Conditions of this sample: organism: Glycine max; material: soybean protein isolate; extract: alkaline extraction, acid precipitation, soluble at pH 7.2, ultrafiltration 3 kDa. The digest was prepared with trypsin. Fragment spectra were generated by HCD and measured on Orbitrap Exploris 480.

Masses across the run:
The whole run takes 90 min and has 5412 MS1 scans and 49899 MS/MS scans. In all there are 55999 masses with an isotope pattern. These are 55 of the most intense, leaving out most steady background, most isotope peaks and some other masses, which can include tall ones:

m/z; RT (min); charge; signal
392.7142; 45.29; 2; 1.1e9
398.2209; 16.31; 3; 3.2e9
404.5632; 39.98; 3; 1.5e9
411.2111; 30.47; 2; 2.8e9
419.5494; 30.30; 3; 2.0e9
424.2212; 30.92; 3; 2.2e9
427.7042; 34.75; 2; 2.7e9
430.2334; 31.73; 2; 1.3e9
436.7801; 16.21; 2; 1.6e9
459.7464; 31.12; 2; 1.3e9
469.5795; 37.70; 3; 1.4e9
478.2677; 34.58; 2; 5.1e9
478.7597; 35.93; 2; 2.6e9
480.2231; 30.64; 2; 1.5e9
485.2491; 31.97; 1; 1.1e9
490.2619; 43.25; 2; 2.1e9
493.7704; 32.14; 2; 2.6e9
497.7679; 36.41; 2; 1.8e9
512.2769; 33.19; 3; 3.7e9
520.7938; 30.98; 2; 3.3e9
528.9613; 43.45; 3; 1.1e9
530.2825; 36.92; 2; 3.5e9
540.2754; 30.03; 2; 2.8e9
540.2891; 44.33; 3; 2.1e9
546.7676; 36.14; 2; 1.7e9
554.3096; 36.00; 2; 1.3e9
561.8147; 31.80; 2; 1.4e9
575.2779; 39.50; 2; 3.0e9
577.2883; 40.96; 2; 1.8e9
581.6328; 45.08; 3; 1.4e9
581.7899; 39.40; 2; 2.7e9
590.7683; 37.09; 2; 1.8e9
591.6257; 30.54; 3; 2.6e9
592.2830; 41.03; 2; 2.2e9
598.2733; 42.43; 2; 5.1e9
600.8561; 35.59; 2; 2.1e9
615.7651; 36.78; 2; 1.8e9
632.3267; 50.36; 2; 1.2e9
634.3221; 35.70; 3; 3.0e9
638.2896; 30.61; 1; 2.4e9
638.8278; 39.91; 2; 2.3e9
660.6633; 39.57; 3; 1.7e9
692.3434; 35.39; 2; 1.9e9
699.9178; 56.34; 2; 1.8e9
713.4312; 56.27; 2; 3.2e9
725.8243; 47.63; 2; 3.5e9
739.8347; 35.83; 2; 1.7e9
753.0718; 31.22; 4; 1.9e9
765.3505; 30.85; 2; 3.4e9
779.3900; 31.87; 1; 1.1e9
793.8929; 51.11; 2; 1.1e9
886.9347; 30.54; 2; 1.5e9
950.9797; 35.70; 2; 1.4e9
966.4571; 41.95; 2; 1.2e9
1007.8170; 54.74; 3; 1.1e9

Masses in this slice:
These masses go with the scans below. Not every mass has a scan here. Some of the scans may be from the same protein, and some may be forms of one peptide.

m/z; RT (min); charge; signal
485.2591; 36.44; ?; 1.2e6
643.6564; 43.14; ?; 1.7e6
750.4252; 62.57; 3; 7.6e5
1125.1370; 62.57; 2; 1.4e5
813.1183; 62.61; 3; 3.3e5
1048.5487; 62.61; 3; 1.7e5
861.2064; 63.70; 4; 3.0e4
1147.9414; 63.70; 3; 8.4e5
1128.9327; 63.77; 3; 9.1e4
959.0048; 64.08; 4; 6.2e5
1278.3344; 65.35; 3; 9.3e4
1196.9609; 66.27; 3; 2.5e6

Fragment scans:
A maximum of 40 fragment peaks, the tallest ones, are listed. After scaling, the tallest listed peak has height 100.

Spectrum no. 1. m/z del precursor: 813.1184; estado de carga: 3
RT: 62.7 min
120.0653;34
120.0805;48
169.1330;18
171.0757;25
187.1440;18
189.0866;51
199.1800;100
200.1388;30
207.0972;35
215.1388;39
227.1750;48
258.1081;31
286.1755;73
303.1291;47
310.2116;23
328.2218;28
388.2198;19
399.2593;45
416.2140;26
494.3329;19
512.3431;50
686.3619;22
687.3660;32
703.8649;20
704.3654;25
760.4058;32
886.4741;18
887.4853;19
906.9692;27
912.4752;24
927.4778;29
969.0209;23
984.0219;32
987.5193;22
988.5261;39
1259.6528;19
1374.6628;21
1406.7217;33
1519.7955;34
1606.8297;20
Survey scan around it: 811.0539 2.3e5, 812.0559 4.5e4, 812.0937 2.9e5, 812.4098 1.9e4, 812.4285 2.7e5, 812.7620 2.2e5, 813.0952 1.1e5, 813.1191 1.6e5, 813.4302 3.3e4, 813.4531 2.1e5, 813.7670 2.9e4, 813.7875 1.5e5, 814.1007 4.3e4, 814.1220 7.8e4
Potential peptides:
- LITLAIPVNKPGRFESFFLSST 0.90
From: Beta-conglycinin alpha subunit 1 (CG-3, P0DO16)
What each peak is: y1 120.0653, imm. F 120.0805, y2-H2O 189.0866, a2 199.1800, y2 207.0972, b2 227.1750, internal TLA 286.1755, b3-H2O 310.2116, b3 328.2218, internal ITLA 399.2593, b5-H2O 494.3329, b5 512.3431, y16++ 906.9692, y12 1374.6628

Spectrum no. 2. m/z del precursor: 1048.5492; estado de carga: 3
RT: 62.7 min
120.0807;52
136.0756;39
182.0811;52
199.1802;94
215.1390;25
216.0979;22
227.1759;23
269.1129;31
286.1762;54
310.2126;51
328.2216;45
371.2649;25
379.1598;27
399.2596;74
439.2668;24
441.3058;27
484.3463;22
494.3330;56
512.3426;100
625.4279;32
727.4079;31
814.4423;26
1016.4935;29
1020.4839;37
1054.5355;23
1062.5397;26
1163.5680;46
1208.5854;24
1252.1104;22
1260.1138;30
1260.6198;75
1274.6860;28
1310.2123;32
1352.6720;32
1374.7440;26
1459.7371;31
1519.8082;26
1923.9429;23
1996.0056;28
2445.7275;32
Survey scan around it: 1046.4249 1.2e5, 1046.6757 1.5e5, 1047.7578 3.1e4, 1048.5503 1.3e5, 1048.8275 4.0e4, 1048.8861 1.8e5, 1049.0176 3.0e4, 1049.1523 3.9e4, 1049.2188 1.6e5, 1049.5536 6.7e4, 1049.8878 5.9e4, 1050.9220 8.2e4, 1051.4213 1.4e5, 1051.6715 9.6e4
Relative to scan 1, this peptide measures about 706.29 Da heavier. The two peak together, so the shorter may have broken off the longer in the ion source. The peaks in common include scan 1's b2, b3 and b5. Shifted by that mass, divided by the ion's charge: scan 1's y16++ to 1260.1138 (y22++ here).
Potential peptides:
- LITLAIPVNKPGRFESFFLSSTEAQQSY 0.90
From: Beta-conglycinin alpha subunit 1 (CG-3, P0DO16)
What each peak is: imm. F 120.0807, imm. Y 136.0756, y1 182.0811, a2 199.1802, internal IT 215.1390, internal QS 216.0979, b2 227.1759, y2 269.1129, internal TLA 286.1762, b3-H2O 310.2126, b3 328.2216, y3-H2O 379.1598, internal ITLA 399.2596, internal PVNK 439.2668, b4 441.3058, a5 484.3463, b5-H2O 494.3330, b5 512.3426, b6 625.4279, y22++ 1260.1138, y22++ isotope 1260.6198, b23++ 1274.6860, b24++ 1310.2123

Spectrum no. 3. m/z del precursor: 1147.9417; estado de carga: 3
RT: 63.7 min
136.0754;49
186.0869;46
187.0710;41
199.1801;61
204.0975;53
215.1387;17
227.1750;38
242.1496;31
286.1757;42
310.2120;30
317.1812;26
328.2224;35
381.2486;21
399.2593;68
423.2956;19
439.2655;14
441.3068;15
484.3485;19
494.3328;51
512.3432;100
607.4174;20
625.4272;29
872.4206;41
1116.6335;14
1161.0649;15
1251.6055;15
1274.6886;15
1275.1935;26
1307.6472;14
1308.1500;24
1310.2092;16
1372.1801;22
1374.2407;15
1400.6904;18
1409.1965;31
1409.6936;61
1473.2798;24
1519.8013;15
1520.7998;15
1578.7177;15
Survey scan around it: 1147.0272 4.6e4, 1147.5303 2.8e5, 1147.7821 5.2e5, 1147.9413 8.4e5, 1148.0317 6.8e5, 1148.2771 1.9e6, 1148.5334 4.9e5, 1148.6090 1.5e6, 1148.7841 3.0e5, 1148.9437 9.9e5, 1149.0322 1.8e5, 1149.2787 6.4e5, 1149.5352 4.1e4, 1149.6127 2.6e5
Relative to scan 2, the neutral mass is about 298.18 Da heavier. Shared peaks include that scan's b2, b3, b4, b5, b6, b23++ and b24++. Moved by the same mass, divided by the ion's charge: that scan's y22++ to 1409.1965 (y25++ here).
Potential peptides:
- LITLAIPVNKPGRFESFFLSSTEAQQSYLQG 0.90
From: Beta-conglycinin alpha subunit 1 (CG-3, P0DO16)
What each peak is: imm. Y 136.0754, y2-H2O 186.0869, y2-NH3 187.0710, a2 199.1801, y2 204.0975, internal IT 215.1387, b2 227.1750, internal LQ 242.1496, internal TLA 286.1757, b3-H2O 310.2120, y3 317.1812, b3 328.2224, internal AIPV 381.2486, internal ITLA 399.2593, b4-H2O 423.2956, internal PVNK 439.2655, b4 441.3068, a5 484.3485, b5-H2O 494.3328, b5 512.3432, b6-H2O 607.4174, b6 625.4272, b23++ 1274.6886, b23++ isotope 1275.1935, b24++ 1310.2092, b25++ 1374.2407, y25-NH3++ 1400.6904, y25++ 1409.1965, y25++ isotope 1409.6936, b27-NH3++ 1473.2798

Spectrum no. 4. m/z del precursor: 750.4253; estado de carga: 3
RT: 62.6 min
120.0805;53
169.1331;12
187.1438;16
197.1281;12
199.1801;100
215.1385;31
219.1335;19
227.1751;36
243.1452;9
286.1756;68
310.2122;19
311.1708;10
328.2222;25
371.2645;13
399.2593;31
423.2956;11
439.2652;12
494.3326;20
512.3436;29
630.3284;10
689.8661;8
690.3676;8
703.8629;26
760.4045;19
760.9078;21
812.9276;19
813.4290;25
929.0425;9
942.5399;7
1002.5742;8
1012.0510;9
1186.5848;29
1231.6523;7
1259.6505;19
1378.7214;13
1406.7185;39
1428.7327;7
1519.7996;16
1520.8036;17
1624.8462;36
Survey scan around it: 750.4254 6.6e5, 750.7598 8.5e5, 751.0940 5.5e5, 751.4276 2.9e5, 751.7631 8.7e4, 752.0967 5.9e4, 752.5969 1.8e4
Against scan 1, the neutral mass is about 188.08 Da lighter. Recurring here: that scan's b2, b3 and b5. Shifted by that mass, divided by the ion's charge: scan 1's y12 to 1186.5848 (y10 here), y16++ to 812.9276 (y14++ here).
Potential peptides:
- LITLAIPVNKPGRFESFFLS 0.90
From: Beta-conglycinin alpha subunit 1 (CG-3, P0DO16)
What each peak is: imm. F 120.0805, internal PV-CO 169.1331, internal IT-CO 187.1438, internal PV 197.1281, a2 199.1801, internal IT 215.1385, y2 219.1335, b2 227.1751, internal NK 243.1452, internal TLA 286.1756, b3-H2O 310.2122, internal PVN 311.1708, b3 328.2222, internal ITLA 399.2593, b4-H2O 423.2956, internal PVNK 439.2652, b5-H2O 494.3326, b5 512.3436, y14++ 812.9276, y14++ isotope 813.4290, b17++ 942.5399, y18++ 1012.0510, y10 1186.5848, y12 1428.7327, y14 1624.8462

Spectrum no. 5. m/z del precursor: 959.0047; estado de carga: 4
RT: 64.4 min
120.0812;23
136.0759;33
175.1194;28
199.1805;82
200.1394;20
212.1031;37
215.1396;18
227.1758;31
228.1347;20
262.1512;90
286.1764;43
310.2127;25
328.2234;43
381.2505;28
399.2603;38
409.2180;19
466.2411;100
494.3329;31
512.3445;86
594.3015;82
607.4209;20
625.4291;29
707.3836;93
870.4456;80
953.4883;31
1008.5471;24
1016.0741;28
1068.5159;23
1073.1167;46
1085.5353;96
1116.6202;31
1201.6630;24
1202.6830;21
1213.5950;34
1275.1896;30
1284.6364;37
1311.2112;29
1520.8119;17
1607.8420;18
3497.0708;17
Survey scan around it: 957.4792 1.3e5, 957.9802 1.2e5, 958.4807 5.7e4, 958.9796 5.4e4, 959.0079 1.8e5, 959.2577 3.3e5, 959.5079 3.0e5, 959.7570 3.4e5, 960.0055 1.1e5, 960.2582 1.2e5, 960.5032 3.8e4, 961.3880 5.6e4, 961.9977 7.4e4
Potential peptides:
- LITLAIPVN[Deamidated]KPGRFESFFLSSTEAQQSYLQGFSR 0.45
From: Beta-conglycinin alpha subunit 1 (CG-3, P0DO16), if the peptide is right
What each peak is: imm. F 120.0812, imm. Y 136.0759, y1 175.1194, a2 199.1805, internal IT 215.1396, b2 227.1758, y2 262.1512, internal TLA 286.1764, b3-H2O 310.2127, b3 328.2234, internal AIPV 381.2505, internal ITLA 399.2603, y3 409.2180, y4 466.2411, b5-H2O 494.3329, b5 512.3445, y5 594.3015, b6-H2O 607.4209, b6 625.4291, y6 707.3836, y7 870.4456, y9-NH3 1068.5159, b19++ 1073.1167, y9 1085.5353, b20++ 1116.6202, b22-H2O++ 1201.6630, y10 1213.5950, b23++ 1275.1896, y11 1284.6364

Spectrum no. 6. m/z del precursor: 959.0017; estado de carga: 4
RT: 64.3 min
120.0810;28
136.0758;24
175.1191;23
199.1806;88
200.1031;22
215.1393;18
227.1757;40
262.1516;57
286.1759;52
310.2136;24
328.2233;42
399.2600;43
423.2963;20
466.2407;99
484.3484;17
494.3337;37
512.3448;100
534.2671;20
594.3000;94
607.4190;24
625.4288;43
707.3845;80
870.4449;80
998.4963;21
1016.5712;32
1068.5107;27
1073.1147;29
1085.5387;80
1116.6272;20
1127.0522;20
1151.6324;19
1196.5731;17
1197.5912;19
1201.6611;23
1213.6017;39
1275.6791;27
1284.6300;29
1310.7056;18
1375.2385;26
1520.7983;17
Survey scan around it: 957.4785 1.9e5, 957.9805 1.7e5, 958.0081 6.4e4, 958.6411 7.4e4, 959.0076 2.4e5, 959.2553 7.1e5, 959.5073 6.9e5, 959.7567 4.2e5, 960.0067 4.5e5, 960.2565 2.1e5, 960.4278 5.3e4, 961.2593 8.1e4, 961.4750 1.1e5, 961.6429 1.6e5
Compared with scan 3, the neutral mass is about 391.17 Da heavier. Shared peaks include that scan's b2, b3, b5 and b6.
Potential peptides:
- LITLAIPVN[Deamidated]KPGRFESFFLSSTEAQQSYLQGFSR 0.75
From: Beta-conglycinin alpha subunit 1 (CG-3, P0DO16), if the peptide is right
What each peak is: imm. F 120.0810, imm. Y 136.0758, y1 175.1191, a2 199.1806, internal AQ 200.1031, internal IT 215.1393, b2 227.1757, y2 262.1516, internal TLA 286.1759, b3-H2O 310.2136, b3 328.2233, internal ITLA 399.2600, b4-H2O 423.2963, y4 466.2407, a5 484.3484, b5-H2O 494.3337, b5 512.3448, y9-H2O++ 534.2671, y5 594.3000, b6-H2O 607.4190, b6 625.4288, y6 707.3845, y7 870.4449, b18++ 1016.5712, y9-NH3 1068.5107, b19++ 1073.1147, y9 1085.5387, b20++ 1116.6272, b21-NH3++ 1151.6324, y10-NH3 1196.5731, b22-H2O++ 1201.6611, y10 1213.6017, y11 1284.6300, b24++ 1310.7056

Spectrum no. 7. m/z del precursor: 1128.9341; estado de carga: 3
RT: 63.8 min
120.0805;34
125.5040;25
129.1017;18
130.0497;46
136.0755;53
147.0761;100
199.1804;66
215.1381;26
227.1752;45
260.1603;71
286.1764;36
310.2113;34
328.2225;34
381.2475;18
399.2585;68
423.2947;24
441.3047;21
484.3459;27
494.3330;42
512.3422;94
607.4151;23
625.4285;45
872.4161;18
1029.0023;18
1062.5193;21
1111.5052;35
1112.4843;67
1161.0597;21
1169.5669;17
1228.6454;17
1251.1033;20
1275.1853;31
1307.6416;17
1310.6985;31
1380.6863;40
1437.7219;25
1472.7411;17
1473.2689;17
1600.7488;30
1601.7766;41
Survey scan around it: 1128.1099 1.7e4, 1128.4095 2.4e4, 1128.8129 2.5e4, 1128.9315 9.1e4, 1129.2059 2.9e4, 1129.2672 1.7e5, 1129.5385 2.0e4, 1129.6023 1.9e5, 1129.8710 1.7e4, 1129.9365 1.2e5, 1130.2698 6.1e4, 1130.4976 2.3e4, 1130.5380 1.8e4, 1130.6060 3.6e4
Compared with scan 3, this peptide measures about 57.02 Da lighter. Recurring here: that scan's b2, b3, b4, b5 and b6. Moved by the same mass, divided by the ion's charge: that scan's y2 to 147.0761 (y1 here), y3 to 260.1603 (y2 here), y25++ to 1380.6863 (y24++ here).
Potential peptides:
- LITLAIPVNKPGRFESFFLSSTEAQQSYLQ 0.60
From: Beta-conglycinin alpha subunit 1 (CG-3, P0DO16), if the peptide is right
What each peak is: imm. F 120.0805, y1-NH3 130.0497, imm. Y 136.0755, y1 147.0761, a2 199.1804, internal IT 215.1381, b2 227.1752, y2 260.1603, internal TLA 286.1764, b3-H2O 310.2113, b3 328.2225, internal AIPV 381.2475, internal ITLA 399.2585, b4-H2O 423.2947, b4 441.3047, a5 484.3459, b5-H2O 494.3330, b5 512.3422, b6-H2O 607.4151, b6 625.4285, y24++ 1380.6863, y26++ 1472.7411, b27-NH3++ 1473.2689

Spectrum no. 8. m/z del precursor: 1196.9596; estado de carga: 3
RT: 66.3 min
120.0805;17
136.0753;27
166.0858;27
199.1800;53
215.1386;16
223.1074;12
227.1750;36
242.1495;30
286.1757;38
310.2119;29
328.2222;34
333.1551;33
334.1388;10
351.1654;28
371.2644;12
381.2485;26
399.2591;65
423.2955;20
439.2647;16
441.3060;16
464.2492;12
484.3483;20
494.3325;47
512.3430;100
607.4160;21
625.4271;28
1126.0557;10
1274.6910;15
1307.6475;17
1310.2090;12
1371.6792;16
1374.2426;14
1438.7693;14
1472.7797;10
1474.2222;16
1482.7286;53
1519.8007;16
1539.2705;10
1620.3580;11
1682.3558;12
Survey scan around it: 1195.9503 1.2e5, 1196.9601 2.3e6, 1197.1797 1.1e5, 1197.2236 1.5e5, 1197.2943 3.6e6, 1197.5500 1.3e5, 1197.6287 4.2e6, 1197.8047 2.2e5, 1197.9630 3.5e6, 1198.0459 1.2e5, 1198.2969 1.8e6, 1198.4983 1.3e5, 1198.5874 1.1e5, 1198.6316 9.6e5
Against scan 3, this peptide measures about 147.05 Da heavier. Shared peaks include scan 3's b2, b3, b4, b5, b6, b23++, b24++ and b25++. Shifted by that mass, divided by the ion's charge: that scan's y25++ to 1482.7286 (y26++ here).
Potential peptides:
- LITLAIPVNKPGRFESFFLSSTEAQQSYLQGF 0.90
From: Beta-conglycinin alpha subunit 1 (CG-3, P0DO16)
What each peak is: imm. F 120.0805, imm. Y 136.0753, y1 166.0858, a2 199.1800, internal IT 215.1386, y2 223.1074, b2 227.1750, internal LQ 242.1495, internal TLA 286.1757, b3-H2O 310.2119, b3 328.2222, y3-H2O 333.1551, y3-NH3 334.1388, y3 351.1654, internal AIPV 381.2485, internal ITLA 399.2591, b4-H2O 423.2955, internal PVNK 439.2647, b4 441.3060, y4 464.2492, a5 484.3483, b5-H2O 494.3325, b5 512.3430, b6-H2O 607.4160, b6 625.4271, b23++ 1274.6910, b24++ 1310.2090, b25++ 1374.2426, b27-H2O++ 1472.7797, y26-NH3++ 1474.2222, y26++ 1482.7286, y27++ 1539.2705

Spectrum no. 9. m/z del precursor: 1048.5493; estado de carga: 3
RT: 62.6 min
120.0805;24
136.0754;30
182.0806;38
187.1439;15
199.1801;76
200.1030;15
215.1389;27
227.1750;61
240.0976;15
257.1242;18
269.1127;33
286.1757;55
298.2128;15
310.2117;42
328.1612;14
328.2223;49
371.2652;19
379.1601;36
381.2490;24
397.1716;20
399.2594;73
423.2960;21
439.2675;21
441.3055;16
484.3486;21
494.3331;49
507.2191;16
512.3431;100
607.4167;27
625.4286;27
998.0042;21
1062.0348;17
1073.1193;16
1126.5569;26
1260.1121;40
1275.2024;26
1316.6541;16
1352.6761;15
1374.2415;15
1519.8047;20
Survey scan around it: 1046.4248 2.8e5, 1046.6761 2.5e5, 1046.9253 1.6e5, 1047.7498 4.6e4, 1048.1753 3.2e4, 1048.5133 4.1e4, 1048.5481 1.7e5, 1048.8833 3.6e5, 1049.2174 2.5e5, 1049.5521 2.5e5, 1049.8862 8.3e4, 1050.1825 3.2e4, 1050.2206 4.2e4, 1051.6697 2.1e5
The same precursor as scan 2 and at about the same time. The peaks in common include that scan's b2, b3, b4, b5, b6, y1, y2 and y22++.
Potential peptides:
- LITLAIPVNKPGRFESFFLSSTEAQQSY 0.90
From: Beta-conglycinin alpha subunit 1 (CG-3, P0DO16)
What each peak is: imm. F 120.0805, imm. Y 136.0754, y1 182.0806, internal IT-CO 187.1439, a2 199.1801, internal AQ 200.1030, internal IT 215.1389, b2 227.1750, internal QQ 257.1242, y2 269.1127, internal TLA 286.1757, internal LAI 298.2128, b3-H2O 310.2117, internal AQQ 328.1612, b3 328.2223, y3-H2O 379.1601, internal AIPV 381.2490, y3 397.1716, internal ITLA 399.2594, b4-H2O 423.2960, internal PVNK 439.2675, b4 441.3055, a5 484.3486, b5-H2O 494.3331, y4-H2O 507.2191, b5 512.3431, b6-H2O 607.4167, b6 625.4286, y22++ 1260.1121, y23++ 1316.6541, b25++ 1374.2415

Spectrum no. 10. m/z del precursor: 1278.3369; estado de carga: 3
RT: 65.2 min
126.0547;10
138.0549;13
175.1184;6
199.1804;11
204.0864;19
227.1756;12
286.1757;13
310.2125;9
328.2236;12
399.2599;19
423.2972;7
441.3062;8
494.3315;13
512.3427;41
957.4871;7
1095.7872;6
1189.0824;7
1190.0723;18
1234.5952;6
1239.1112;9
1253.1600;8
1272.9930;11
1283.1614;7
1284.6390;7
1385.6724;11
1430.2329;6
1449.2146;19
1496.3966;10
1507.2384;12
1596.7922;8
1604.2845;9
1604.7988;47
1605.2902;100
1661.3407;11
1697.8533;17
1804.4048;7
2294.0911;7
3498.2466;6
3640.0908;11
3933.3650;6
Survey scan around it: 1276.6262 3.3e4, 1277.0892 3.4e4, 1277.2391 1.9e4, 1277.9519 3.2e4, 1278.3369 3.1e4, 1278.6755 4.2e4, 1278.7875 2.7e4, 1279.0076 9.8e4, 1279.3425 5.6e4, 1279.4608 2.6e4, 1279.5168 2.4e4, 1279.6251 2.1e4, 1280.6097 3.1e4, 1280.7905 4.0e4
Potential peptides:
- LITLAIPVN[Deamidated]KPGRFESFFLSSTEAQQSYLQGFSR 0.40
From: Beta-conglycinin alpha subunit 1 (CG-3, P0DO16), if the peptide is right
What each peak is: y1 175.1184, a2 199.1804, b2 227.1756, internal TLA 286.1757, b3-H2O 310.2125, b3 328.2236, internal ITLA 399.2599, b4-H2O 423.2972, b4 441.3062, b5-H2O 494.3315, b5 512.3427, y8 957.4871, y11 1284.6390, b26-NH3++ 1430.2329, y25++ 1449.2146, y28++ 1604.7988, y28++ isotope 1605.2902, y29++ 1661.3407, y20-H2O 2294.0911

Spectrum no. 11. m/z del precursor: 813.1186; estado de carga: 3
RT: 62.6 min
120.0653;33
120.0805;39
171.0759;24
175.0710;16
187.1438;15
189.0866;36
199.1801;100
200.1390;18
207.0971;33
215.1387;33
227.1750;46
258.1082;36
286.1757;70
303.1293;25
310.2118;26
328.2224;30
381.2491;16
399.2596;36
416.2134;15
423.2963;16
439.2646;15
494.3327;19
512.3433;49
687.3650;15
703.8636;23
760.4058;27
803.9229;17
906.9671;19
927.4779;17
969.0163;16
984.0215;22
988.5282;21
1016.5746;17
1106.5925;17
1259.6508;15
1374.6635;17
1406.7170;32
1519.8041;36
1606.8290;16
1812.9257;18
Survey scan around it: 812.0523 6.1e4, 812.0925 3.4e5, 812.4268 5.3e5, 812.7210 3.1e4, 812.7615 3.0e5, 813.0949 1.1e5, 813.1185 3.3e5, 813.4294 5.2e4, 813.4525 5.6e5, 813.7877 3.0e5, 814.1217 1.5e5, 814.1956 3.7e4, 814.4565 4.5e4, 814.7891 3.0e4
The same precursor as scan 1 and at about the same time. The peaks in common include scan 1's b2, b3, b5, y1, y2, y12 and y16++.
Potential peptides:
- LITLAIPVNKPGRFESFFLSST 0.90
From: Beta-conglycinin alpha subunit 1 (CG-3, P0DO16)
What each peak is: y1 120.0653, imm. F 120.0805, internal SS 175.0710, internal IT-CO 187.1438, y2-H2O 189.0866, a2 199.1801, y2 207.0971, internal IT 215.1387, b2 227.1750, internal TLA 286.1757, b3-H2O 310.2118, b3 328.2224, internal AIPV 381.2491, internal ITLA 399.2596, b4-H2O 423.2963, internal PVNK 439.2646, b5-H2O 494.3327, b5 512.3433, y16++ 906.9671, y12 1374.6635, y16 1812.9257

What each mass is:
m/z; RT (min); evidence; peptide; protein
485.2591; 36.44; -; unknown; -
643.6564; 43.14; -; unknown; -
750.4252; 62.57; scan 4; LITLAIPVNKPGRFESFFLS; CG-3
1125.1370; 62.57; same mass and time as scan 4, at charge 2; LITLAIPVNKPGRFESFFLS; CG-3
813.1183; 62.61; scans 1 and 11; LITLAIPVNKPGRFESFFLSST; CG-3
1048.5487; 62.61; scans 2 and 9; LITLAIPVNKPGRFESFFLSSTEAQQSY; CG-3
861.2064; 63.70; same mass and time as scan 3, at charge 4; LITLAIPVNKPGRFESFFLSSTEAQQSYLQG; CG-3
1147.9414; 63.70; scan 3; LITLAIPVNKPGRFESFFLSSTEAQQSYLQG; CG-3
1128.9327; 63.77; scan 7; LITLAIPVNKPGRFESFFLSSTEAQQSYLQ (uncertain); CG-3, if the peptide is right
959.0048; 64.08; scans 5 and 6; LITLAIPVN[Deamidated]KPGRFESFFLSSTEAQQSYLQGFSR (uncertain); CG-3, if the peptide is right
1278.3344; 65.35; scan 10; LITLAIPVN[Deamidated]KPGRFESFFLSSTEAQQSYLQGFSR (only a guess); CG-3, if the peptide is right
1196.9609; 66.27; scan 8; LITLAIPVNKPGRFESFFLSSTEAQQSYLQGF; CG-3

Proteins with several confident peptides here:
- Scans 1, 2, 3, 4, 8, 9 and 11: 5 peptides of Beta-conglycinin alpha subunit 1 (CG-3, P0DO16). These scans cover residues 306-337 of its 605 residues. Scans 5, 6, 7 and 10 may belong here too.